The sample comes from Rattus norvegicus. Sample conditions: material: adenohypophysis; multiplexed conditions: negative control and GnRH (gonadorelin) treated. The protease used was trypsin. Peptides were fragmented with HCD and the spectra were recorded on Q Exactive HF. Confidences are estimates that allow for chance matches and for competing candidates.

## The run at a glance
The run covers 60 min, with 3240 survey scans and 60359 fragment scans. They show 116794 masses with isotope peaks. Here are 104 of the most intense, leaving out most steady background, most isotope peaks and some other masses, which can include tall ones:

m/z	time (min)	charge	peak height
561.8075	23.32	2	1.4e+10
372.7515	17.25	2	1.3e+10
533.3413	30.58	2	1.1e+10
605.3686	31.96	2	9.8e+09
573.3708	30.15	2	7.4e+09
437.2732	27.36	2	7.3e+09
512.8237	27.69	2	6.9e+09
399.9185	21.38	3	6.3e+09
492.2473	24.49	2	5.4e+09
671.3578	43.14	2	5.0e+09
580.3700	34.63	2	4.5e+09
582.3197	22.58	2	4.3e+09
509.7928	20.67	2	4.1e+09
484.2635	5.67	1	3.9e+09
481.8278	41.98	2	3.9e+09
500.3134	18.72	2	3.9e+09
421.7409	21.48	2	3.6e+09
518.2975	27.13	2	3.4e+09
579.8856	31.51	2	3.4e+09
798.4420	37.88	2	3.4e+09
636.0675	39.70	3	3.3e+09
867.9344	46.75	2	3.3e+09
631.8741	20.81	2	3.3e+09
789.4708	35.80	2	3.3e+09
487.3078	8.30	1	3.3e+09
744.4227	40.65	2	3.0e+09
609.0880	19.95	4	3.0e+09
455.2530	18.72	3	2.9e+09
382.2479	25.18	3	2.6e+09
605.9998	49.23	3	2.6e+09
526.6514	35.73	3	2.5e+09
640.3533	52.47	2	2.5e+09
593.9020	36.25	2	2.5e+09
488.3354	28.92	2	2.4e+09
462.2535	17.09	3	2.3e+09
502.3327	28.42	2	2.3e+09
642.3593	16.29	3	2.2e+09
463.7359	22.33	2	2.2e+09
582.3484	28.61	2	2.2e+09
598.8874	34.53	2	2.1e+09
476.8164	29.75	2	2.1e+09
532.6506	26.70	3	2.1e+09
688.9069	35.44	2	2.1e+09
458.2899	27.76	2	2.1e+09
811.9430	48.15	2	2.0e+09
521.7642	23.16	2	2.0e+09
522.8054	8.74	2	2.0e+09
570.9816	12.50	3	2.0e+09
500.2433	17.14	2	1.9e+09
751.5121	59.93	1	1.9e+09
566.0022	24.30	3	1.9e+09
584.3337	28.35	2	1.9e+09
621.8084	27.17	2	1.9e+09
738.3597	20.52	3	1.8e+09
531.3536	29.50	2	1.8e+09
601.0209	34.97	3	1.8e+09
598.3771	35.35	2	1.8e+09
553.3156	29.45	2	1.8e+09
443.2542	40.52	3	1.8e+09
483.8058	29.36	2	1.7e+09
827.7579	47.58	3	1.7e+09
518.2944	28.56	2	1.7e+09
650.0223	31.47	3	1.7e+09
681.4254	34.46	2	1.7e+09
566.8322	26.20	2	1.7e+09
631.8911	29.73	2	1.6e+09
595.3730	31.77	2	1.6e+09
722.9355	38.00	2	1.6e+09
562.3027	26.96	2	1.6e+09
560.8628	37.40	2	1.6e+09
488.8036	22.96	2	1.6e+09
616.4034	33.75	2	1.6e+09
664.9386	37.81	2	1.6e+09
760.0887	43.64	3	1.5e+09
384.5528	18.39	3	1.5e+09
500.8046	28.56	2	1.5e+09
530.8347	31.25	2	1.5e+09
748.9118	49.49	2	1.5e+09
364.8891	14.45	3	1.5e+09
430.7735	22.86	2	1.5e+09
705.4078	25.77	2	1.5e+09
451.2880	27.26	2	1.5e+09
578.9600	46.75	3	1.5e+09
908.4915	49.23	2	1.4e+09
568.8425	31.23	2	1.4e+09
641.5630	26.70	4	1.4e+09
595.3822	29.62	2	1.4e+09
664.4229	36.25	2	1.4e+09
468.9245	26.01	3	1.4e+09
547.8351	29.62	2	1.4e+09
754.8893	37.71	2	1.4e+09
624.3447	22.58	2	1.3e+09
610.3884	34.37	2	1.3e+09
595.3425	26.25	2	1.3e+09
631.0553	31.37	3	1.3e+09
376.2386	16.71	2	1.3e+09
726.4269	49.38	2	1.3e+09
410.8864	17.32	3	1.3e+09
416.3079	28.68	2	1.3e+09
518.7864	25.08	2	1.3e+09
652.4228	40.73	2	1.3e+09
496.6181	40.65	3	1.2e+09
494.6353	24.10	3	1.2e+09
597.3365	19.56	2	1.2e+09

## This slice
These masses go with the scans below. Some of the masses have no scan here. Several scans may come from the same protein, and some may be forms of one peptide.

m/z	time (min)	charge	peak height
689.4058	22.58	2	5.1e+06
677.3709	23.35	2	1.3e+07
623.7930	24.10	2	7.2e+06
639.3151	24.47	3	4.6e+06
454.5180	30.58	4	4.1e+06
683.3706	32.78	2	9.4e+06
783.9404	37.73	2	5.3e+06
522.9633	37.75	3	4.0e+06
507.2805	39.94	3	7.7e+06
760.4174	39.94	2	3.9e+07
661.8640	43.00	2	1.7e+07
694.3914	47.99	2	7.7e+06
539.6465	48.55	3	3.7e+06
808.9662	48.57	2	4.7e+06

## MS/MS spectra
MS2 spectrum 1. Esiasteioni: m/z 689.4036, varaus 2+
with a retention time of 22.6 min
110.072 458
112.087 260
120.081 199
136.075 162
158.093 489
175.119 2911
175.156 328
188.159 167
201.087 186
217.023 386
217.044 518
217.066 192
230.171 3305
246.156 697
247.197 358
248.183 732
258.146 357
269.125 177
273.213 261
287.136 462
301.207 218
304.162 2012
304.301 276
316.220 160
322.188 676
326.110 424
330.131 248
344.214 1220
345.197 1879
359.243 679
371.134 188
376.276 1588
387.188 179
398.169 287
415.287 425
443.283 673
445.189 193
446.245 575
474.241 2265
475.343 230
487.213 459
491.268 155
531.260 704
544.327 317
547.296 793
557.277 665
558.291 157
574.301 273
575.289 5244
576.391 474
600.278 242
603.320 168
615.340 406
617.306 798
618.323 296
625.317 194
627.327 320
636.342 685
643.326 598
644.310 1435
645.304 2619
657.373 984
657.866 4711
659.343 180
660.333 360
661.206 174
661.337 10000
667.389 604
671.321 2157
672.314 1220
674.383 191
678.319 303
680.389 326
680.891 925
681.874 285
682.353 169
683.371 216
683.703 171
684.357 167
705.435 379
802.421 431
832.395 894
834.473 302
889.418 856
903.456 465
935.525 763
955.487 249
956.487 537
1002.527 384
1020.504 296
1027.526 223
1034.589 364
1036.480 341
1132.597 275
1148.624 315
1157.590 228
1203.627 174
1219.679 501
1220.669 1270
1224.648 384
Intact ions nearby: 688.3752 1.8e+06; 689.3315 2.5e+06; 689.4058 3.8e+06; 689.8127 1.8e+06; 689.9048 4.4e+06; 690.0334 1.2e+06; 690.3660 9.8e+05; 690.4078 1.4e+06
Interpreted peaks: y1 (376.28), y2 (475.34), y3 (576.39), y4 (705.44), y5 (834.47), y6 (935.53), y7 (1034.59), b1 (344.21), b2 (443.28), b3 (544.33), b5 (802.42), b6 (903.46), b7 (1002.53), y1-NH3 (359.24), a1 (316.22), a2 (415.29), p-H2O 2+ (680.39), p-NH3 2+ (680.89), tag ion (230.17)
Putative IDs:
  (+229.16)-NVTEETVK(+229.16) [fairly high]
Protein: Phosphatidylinositol-3,4,5-trisphosphate-dependent Rac exchange factor 2 (Prex2, A0ABK0L6V7)

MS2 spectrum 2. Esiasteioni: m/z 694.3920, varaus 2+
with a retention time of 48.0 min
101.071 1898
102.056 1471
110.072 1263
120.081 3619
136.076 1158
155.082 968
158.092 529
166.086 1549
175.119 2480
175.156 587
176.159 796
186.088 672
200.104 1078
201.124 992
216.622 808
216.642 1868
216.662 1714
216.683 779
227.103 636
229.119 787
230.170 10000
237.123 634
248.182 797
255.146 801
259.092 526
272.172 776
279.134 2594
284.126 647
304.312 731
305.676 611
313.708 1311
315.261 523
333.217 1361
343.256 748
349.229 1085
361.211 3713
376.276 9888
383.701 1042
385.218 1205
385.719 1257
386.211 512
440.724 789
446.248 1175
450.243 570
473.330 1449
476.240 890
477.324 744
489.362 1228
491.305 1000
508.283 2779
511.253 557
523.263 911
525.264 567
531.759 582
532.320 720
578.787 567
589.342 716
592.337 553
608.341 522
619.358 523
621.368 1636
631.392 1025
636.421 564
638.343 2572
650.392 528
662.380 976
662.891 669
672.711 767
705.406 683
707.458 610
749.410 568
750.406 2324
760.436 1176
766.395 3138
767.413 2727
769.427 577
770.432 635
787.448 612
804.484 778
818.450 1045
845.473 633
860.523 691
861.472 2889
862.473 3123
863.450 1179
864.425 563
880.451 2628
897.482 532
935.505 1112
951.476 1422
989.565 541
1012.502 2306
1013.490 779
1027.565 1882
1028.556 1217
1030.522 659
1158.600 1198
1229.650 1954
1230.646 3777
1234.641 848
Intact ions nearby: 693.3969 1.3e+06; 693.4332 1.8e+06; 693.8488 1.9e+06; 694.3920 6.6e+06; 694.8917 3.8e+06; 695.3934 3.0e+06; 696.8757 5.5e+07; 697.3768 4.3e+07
Interpreted peaks: y1 (376.28), y2 (491.31), y6 2+ (523.26), b1 (343.26), b3 (619.36), b4 (750.41), b5 (897.48), b6 (1012.50), y5-H2O (880.45), y5-H2O 2+ (440.72), a1 (315.26), imm. E (102.06), imm. F (120.08), tag ion (230.17)
Putative IDs:
  (+229.16)-LFEMFDK(+229.16) [low]
Protein: ATP-binding cassette subfamily G member 4 (Abcg4, D3ZCM3), if the peptide is right

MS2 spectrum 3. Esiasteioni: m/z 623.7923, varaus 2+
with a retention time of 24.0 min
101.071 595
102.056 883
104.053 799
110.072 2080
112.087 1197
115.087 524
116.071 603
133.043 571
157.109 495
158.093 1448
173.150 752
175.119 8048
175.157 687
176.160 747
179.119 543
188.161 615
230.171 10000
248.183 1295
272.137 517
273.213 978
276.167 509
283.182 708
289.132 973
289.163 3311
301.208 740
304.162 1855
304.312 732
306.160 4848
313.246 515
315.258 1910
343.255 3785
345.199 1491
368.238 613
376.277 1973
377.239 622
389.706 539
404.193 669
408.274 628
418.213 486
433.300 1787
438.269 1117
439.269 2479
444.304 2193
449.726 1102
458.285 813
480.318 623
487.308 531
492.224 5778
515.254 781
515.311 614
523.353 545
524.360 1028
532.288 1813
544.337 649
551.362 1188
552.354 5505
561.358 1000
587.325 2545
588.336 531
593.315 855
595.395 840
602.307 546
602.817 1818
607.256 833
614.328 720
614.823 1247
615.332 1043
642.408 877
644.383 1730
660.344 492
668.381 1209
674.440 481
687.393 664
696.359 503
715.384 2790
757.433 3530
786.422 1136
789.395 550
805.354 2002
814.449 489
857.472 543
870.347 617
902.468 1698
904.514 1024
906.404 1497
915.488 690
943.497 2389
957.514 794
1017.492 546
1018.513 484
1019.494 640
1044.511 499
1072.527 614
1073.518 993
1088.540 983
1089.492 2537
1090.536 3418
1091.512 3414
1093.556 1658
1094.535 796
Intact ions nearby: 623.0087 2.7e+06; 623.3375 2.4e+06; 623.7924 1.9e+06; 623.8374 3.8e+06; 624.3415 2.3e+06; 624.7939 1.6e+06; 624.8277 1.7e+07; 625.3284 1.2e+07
Interpreted peaks: y1 (175.12), y2 (304.16), y7 (870.35), b1 (377.24), b4 (696.36), y1-H2O (157.11), y1-NH3 (158.09), imm. E (102.06), imm. M (104.05), imm. R-NH3 (112.09), imm. C(cam) (133.04), tag ion (230.17)
Putative IDs:
  (+229.16)-FTSMC(+57.02)SER [fairly high]
Protein: Phosphatidylinositol-3,4,5-trisphosphate-dependent Rac exchange factor 2 (Prex2, A0ABK0L6V7)

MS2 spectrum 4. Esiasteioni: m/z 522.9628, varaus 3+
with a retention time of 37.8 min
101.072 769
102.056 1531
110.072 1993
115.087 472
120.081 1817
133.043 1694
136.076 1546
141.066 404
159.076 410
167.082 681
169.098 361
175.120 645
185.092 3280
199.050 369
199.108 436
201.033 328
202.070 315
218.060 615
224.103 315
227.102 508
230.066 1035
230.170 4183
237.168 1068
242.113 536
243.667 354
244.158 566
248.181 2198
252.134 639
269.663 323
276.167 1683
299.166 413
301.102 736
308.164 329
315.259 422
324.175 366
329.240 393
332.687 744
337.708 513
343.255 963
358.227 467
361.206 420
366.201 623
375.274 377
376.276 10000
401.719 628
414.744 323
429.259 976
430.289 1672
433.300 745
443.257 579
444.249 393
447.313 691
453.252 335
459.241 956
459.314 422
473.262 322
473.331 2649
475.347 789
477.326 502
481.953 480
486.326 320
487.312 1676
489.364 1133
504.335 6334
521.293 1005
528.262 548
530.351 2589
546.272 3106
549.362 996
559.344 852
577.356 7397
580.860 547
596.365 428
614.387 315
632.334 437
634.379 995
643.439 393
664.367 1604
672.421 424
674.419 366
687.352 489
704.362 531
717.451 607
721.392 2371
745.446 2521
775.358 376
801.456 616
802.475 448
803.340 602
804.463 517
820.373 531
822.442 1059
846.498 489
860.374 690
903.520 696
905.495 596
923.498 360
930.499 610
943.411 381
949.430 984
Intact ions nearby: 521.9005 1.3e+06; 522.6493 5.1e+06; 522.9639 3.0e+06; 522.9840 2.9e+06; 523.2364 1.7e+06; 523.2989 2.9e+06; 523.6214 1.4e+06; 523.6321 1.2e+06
Interpreted peaks: y1 (376.28), y2 (504.34), y3 (664.37), y3 2+ (332.69), y4 (721.39), y5 (822.44), b1 (343.26), b2 (430.29), b3 (577.36), b5 (745.45), b6 (846.50), b7 (903.52), y2-H2O (486.33), y2-NH3 (487.31), y2-NH3 2+ (244.16), y3-NH3 2+ (324.18), y4-NH3 (704.36), b3-H2O (559.34), a1 (315.26), a3 (549.36), a5 (717.45), TG-H2O internal (141.07), TG internal (159.08), PA internal (169.10), GC(+57.02) internal (218.06), imm. Q (101.07), imm. F (120.08), imm. C(cam) (133.04), tag ion (230.17)
Putative IDs:
  (+229.16)-ISFPATGC(+57.02)QK(+229.16) [high]
Protein: Small ribosomal subunit protein eS6 (Rps6, P62755)

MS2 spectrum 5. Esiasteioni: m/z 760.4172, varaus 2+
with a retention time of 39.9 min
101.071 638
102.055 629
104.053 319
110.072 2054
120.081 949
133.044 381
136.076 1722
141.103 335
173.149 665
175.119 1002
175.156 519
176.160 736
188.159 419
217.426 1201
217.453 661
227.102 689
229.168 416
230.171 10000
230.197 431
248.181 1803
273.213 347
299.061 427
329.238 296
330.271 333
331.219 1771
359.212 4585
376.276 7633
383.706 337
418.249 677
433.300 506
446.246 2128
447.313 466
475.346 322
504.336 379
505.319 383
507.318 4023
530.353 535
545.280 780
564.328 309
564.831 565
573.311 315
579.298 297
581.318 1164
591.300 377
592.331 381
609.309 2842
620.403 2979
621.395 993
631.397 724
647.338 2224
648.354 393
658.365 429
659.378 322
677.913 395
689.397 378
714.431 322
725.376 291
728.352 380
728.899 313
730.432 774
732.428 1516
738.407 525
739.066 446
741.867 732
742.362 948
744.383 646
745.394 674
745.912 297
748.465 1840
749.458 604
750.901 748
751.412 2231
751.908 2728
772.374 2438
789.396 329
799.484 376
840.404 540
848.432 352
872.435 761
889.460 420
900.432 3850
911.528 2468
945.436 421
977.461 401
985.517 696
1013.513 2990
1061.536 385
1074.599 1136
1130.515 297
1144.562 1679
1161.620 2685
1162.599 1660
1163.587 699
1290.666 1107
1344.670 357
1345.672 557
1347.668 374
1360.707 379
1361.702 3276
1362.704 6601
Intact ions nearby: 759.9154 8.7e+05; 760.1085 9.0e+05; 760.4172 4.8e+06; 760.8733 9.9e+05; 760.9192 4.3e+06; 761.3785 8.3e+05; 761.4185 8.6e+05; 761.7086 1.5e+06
Interpreted peaks: y1 (376.28), y2 (507.32), y3 (620.40), y4 (748.47), y5 (911.53), y6 (1074.60), y7 (1161.62), y7 2+ (581.32), b1 (359.21), b2 (446.25), b3 (609.31), b4 (772.37), b5 (900.43), b6 (1013.51), b7 (1144.56), b3-H2O (591.30), a1 (331.22), a2 (418.25), a4 (744.38), a5 (872.44), a6 (985.52), p-H2O 2+ (751.41), p-NH3 2+ (751.91), imm. Q (101.07), imm. E (102.06), imm. M (104.05), imm. Y (136.08), tag ion (230.17)
Putative IDs:
  (+229.16)-ESYYQLMK(+229.16) [high]
Protein: Spermidine synthase (Srm, M0RCX8)

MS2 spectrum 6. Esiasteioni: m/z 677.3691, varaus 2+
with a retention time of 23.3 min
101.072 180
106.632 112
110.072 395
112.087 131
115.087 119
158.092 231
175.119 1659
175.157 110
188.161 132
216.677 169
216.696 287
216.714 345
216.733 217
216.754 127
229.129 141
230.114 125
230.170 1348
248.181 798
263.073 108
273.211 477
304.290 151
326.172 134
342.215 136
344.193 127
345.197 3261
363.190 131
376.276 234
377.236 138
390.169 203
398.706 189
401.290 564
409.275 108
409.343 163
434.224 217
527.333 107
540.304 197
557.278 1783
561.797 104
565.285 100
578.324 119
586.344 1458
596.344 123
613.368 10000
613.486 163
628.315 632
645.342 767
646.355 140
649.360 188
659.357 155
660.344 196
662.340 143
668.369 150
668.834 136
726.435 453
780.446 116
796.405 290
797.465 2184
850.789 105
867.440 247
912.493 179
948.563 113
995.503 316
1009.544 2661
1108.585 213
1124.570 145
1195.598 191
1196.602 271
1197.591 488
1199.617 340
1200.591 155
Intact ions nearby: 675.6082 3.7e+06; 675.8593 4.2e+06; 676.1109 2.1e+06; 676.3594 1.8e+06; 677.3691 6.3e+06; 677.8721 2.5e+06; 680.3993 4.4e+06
Interpreted peaks: y1 (175.12), y8 (797.47), y9 (912.49), y10 (1009.54), b1 (345.20), b3 (557.28), b4 (628.32), b6 (796.41), b7 (867.44), b8 (995.50), b9 (1108.59), y1-NH3 (158.09), y2-NH3 (229.13), y3-NH3 (342.22), p-H2O 2+ (668.37), imm. Q (101.07), imm. R-NH3 (112.09), tag ion (230.17)
Putative IDs:
  (+229.16)-DPDAPAAQLAR [high]
Protein: ProSAAS (Pcsk1n, Q9QXU9)

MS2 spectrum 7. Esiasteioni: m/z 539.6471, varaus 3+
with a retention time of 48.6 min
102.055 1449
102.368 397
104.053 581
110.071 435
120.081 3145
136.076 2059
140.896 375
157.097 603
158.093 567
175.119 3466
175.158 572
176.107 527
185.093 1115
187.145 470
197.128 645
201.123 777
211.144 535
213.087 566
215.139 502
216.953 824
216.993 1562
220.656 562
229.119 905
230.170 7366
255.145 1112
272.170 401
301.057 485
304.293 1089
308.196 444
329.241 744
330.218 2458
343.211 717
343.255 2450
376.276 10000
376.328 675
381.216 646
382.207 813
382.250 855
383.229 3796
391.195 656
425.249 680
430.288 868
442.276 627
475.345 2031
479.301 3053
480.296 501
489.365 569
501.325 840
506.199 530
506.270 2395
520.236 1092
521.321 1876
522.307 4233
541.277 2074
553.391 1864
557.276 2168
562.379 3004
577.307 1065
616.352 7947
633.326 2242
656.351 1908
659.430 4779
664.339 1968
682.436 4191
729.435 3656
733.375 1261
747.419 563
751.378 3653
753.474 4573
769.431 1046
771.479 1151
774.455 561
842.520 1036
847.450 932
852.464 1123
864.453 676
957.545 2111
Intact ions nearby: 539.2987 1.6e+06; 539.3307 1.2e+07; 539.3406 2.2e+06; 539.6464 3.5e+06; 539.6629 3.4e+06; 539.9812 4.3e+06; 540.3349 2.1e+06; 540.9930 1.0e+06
Interpreted peaks: y1 (175.12), y2 (272.17), y3 (343.21), y4 (506.27), y5 (577.31), y6 (664.34), y7 (751.38), y8 (864.45), b1 (343.26), b3 (553.39), b4 (682.44), b5 (753.47), y1-NH3 (158.09), y2-NH3 (255.15), y7-H2O (733.38), imm. E (102.06), imm. Y (136.08), tag ion (230.17)
Putative IDs:
  (+229.16)-LPLEALSSAYAPR [high]
Protein: Sphingomyelin synthase-related protein 1 (Samd8, Q641X0)

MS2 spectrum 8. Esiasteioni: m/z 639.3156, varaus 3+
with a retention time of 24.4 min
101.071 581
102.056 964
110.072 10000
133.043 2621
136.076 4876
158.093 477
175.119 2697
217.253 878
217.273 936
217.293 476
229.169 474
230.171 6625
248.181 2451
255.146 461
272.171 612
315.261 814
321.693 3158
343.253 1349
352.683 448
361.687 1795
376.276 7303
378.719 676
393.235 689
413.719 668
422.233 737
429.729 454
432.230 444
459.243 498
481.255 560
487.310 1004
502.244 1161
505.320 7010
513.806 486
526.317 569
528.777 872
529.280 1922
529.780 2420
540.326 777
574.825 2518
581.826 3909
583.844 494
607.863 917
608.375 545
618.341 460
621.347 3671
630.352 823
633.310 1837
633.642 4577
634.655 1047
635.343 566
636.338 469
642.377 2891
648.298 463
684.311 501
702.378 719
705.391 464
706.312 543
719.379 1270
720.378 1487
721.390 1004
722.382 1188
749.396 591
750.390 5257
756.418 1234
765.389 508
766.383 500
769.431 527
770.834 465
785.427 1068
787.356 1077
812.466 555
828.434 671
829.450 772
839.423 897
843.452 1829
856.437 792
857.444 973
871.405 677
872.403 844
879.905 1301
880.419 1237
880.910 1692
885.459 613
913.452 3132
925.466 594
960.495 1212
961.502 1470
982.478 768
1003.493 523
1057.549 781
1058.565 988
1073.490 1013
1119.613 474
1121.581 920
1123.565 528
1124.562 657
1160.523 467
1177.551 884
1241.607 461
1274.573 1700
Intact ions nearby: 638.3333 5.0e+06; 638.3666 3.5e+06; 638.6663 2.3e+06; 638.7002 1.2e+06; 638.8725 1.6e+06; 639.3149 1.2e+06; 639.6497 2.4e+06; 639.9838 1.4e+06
Interpreted peaks: y1 (376.28), y2 (505.32), y3 (642.38), y3 2+ (321.69), y4 (756.42), y4 2+ (378.72), y5 (843.45), y5 2+ (422.23), y6 (1003.49), y6 2+ (502.24), y8 2+ (648.30), y10 2+ (787.36), b1 (343.25), b3 (621.35), b4 (750.39), b5 (913.45), b6 (1073.49), b7 (1160.52), b8 (1274.57), b9 2+ (706.31), b10 2+ (770.83), y2-H2O (487.31), y5-NH3 2+ (413.72), a1 (315.26), a5 (885.46), p-H2O 3+ (633.31), p-NH3 3+ (633.64), imm. E (102.06), imm. H (110.07), imm. C(cam) (133.04), imm. Y (136.08), tag ion (230.17)
Putative IDs:
  (+229.16)-IYDEYC(+57.02)SNHEK(+229.16) [high]
Protein: Phosphatidylinositol-3,4,5-trisphosphate-dependent Rac exchange factor 2 (Prex2, A0ABK0L6V7)

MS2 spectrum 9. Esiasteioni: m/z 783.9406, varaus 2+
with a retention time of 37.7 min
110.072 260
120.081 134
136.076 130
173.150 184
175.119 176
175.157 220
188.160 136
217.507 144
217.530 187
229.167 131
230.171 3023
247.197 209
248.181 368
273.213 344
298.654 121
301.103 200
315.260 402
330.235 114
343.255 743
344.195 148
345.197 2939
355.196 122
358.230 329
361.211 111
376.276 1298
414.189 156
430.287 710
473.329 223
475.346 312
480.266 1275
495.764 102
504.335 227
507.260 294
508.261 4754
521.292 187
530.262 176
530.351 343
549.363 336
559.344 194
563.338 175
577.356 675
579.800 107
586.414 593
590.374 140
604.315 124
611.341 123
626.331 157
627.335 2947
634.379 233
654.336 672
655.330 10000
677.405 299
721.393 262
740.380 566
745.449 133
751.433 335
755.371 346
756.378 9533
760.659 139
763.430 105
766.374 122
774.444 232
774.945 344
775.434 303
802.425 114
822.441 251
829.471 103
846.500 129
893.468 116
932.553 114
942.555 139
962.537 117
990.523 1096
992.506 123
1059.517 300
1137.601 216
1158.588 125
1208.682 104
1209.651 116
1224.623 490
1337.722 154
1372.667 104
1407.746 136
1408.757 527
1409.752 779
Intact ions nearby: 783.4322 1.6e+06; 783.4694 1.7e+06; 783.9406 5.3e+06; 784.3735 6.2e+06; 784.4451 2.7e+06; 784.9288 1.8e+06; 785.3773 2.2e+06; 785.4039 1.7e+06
The same neutral mass as scan 4, at another charge and at about the same time. Shared peaks include scan 4's b2, b3, b5, b6, y1, y2, y4 and y5.
Interpreted peaks: y1 (376.28), y2 (504.34), y4 (721.39), y5 (822.44), y6 (893.47), y7 (990.52), y7 2+ (495.76), y8 (1137.60), y9 (1224.62), b1 (343.26), b2 (430.29), b3 (577.36), b5 (745.45), b6 (846.50), y9-NH3 2+ (604.32), b3-H2O (559.34), a1 (315.26), a3 (549.36), p-H2O 2+ (774.95), p-NH3 2+ (775.43), imm. F (120.08), tag ion (230.17)
Putative IDs:
  (+229.16)-ISFPATGC(+57.02)QK(+229.16) [fairly high]
Protein: Small ribosomal subunit protein eS6 (Rps6, P62755)

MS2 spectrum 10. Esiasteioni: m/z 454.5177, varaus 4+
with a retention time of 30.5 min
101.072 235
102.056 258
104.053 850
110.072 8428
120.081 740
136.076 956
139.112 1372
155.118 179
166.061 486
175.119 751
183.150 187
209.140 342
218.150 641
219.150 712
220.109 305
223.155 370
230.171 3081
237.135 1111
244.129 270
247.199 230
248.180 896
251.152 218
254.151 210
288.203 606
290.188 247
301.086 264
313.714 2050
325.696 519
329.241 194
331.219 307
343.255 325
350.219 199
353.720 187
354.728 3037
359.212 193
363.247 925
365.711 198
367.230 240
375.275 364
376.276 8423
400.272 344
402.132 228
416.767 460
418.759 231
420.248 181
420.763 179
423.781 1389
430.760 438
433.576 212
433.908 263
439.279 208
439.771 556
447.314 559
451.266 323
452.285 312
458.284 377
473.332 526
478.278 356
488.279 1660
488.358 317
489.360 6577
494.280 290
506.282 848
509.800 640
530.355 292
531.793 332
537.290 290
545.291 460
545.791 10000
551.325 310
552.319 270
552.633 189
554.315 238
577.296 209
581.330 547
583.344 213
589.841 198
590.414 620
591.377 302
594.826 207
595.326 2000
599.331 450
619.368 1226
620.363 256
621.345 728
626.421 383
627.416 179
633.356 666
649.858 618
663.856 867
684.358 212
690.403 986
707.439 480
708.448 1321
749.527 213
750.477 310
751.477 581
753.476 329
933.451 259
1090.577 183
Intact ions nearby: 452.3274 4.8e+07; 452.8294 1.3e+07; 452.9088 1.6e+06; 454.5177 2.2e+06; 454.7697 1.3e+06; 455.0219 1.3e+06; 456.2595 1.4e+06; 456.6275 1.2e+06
Interpreted peaks: y1 (376.28), y2 (489.36), y3 (626.42), y3 2+ (313.71), y4 2+ (363.25), y5 2+ (420.76), y6 2+ (478.28), y8 2+ (583.34), b1 (331.22), b2 (494.28), b3 2+ (325.70), b5 2+ (430.76), b6 2+ (488.28), b7 (1090.58), b7 2+ (545.79), b8 2+ (595.33), b9 2+ (663.86), b3-NH3 (633.36), b4-NH3 2+ (365.71), VH-CO internal (209.14), HI-CO internal (223.16), VH internal (237.14), HI internal (251.15), VHI internal (350.22), imm. H (110.07), imm. Y (136.08), tag ion (230.17)
Putative IDs:
  (+229.16)-TYRPLN(+0.98)DVHIK(+229.16) [high]
Protein: Peptidyl-prolyl cis-trans isomerase-like 3 (Ppil3, Q812D3)

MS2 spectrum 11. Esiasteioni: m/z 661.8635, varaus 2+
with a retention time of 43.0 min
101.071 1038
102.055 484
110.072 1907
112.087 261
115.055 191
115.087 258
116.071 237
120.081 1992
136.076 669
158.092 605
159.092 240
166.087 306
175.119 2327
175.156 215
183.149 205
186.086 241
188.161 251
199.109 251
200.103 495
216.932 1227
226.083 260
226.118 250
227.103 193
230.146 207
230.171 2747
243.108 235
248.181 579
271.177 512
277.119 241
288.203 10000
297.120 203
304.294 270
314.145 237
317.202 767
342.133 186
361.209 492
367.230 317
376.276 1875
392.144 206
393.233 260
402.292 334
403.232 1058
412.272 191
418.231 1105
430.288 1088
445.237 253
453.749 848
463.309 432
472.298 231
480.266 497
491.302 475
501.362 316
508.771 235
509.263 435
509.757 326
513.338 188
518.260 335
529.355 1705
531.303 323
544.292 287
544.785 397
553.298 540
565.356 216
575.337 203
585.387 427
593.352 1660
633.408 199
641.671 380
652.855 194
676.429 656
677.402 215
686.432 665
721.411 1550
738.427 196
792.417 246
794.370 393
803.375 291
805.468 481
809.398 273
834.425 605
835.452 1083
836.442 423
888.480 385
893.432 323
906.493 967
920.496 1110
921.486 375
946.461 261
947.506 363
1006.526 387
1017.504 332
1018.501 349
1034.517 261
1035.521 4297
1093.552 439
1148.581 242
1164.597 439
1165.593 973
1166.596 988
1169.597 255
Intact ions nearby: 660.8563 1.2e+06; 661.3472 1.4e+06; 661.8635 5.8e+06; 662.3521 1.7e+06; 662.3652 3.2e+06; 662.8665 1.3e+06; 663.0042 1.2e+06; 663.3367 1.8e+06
Interpreted peaks: y1 (175.12), y2 (288.20), y3 (403.23), y4 (518.26), y6 (794.37), y7 (893.43), y8 (1006.53), b1 (317.20), b2 (430.29), b3 (529.36), b4 (676.43), b5 (805.47), b6 (920.50), b7 (1035.52), y1-NH3 (158.09), y2-NH3 (271.18), b2-H2O (412.27), b7-H2O (1017.50), a2 (402.29), a3 (501.36), p-H2O 2+ (652.86), FE internal (277.12), FED internal (392.14), imm. E (102.06), imm. R-NH3 (112.09), imm. F (120.08), tag ion (230.17), b7-H2O isotope (1018.50)
Putative IDs:
  (+229.16)-SLVFEDDLR [high]
Protein: procollagen galactosyltransferase (Colgalt1, A6K9X0)

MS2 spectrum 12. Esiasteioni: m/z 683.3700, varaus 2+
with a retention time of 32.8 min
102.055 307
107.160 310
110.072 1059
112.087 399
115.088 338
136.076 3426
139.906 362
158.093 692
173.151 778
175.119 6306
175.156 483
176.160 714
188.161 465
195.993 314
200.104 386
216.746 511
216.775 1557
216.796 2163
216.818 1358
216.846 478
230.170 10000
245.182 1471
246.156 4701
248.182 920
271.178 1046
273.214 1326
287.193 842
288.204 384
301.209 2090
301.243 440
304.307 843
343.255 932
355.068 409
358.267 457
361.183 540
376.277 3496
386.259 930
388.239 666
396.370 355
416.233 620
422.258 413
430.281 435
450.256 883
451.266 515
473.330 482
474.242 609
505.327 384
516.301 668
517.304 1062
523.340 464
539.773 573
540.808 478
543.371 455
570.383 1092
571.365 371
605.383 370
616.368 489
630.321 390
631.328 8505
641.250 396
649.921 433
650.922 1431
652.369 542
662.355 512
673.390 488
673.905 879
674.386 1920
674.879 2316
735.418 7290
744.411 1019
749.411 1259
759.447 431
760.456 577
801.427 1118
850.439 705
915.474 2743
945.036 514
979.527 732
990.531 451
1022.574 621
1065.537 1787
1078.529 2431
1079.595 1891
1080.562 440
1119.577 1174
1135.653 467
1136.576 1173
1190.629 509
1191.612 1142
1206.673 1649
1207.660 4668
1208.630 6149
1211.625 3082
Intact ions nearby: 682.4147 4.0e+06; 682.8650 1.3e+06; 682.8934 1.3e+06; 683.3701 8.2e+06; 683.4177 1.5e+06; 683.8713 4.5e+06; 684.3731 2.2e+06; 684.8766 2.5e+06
Interpreted peaks: y1 (175.12), y2 (288.20), y3 (451.27), y6 (735.42), y7 (850.44), y9 (1065.54), b1 (301.21), b2 (388.24), b3 (516.30), b4 (631.33), b5 (744.41), b6 (801.43), b7 (915.47), b8 (1078.53), b9 (1191.61), y1-NH3 (158.09), y2-NH3 (271.18), a1 (273.21), imm. R-NH3 (112.09), imm. Y (136.08), tag ion (230.17)
Putative IDs:
  (+229.16)-ASQDIGNYLR [high]
Protein: RCG64255 (rCG_64255, A6KF54)

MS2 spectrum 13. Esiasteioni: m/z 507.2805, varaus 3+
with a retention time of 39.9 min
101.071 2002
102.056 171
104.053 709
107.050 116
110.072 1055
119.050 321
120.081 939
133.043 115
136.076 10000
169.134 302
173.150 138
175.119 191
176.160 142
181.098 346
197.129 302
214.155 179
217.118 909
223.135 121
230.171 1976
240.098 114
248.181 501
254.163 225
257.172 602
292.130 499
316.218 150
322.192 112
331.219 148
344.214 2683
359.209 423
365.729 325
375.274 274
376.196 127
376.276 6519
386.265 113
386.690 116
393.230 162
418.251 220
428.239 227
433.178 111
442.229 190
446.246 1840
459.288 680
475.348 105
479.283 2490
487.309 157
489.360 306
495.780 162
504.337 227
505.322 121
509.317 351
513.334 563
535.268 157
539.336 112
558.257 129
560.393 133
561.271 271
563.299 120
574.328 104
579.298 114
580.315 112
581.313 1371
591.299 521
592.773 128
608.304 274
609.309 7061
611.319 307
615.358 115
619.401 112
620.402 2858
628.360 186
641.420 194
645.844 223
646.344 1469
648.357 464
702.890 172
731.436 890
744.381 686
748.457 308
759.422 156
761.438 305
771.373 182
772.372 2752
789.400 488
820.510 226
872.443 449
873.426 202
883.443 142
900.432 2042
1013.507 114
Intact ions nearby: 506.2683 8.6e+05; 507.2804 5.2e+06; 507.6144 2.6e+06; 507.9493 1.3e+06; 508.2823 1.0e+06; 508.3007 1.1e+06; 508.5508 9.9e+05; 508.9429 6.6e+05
The same neutral mass as scan 5, in a different charge state and at about the same time. Shared peaks include that scan's b3, b4, b5, b6, y1, y3, y4 and y7 2+.
Interpreted peaks: y1 (376.28), y2 2+ (254.16), y3 (620.40), y4 (748.46), y7 2+ (581.31), b1 (359.21), b2 (446.25), b3 (609.31), b4 (772.37), b5 (900.43), b6 (1013.51), y4-NH3 (731.44), b2-H2O (428.24), b3-H2O (591.30), a1 (331.22), a2 (418.25), a4 (744.38), YQ internal (292.13), imm. Q (101.07), imm. E (102.06), imm. M (104.05), imm. Y (136.08), tag ion (230.17)
Putative IDs:
  (+229.16)-ESYYQLMK(+229.16) [high]
Protein: Spermidine synthase (Srm, M0RCX8)

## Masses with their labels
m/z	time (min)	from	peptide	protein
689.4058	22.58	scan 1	(+229.16)-NVTEETVK(+229.16)	Prex2
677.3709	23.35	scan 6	(+229.16)-DPDAPAAQLAR	Pcsk1n
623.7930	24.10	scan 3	(+229.16)-FTSMC(+57.02)SER	Prex2
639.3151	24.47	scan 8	(+229.16)-IYDEYC(+57.02)SNHEK(+229.16)	Prex2
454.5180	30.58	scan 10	(+229.16)-TYRPLN(+0.98)DVHIK(+229.16)	Ppil3
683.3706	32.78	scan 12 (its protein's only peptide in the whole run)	(+229.16)-ASQDIGNYLR	RCG64255 (A6KF54) (rests on one peptide)
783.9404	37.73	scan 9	(+229.16)-ISFPATGC(+57.02)QK(+229.16)	Rps6
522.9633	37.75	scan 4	(+229.16)-ISFPATGC(+57.02)QK(+229.16)	Rps6
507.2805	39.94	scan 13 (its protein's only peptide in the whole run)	(+229.16)-ESYYQLMK(+229.16)	Srm (rests on one peptide)
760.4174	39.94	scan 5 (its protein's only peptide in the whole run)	(+229.16)-ESYYQLMK(+229.16)	Srm (rests on one peptide)
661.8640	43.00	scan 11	(+229.16)-SLVFEDDLR	Colgalt1
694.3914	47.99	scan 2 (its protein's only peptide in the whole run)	(+229.16)-LFEMFDK(+229.16) (uncertain)	Abcg4, if the peptide is right (rests on one peptide)
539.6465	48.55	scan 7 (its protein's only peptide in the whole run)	(+229.16)-LPLEALSSAYAPR	Samd8 (rests on one peptide)
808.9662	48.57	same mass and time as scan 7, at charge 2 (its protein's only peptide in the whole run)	(+229.16)-LPLEALSSAYAPR	Samd8 (rests on one peptide)

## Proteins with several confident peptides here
- Scans 1, 3 and 8: 3 peptides of Phosphatidylinositol-3,4,5-trisphosphate-dependent Rac exchange factor 2 (Prex2, A0ABK0L6V7). These scans cover residues 56-63, 110-120 and 877-884 of its 1598 residues.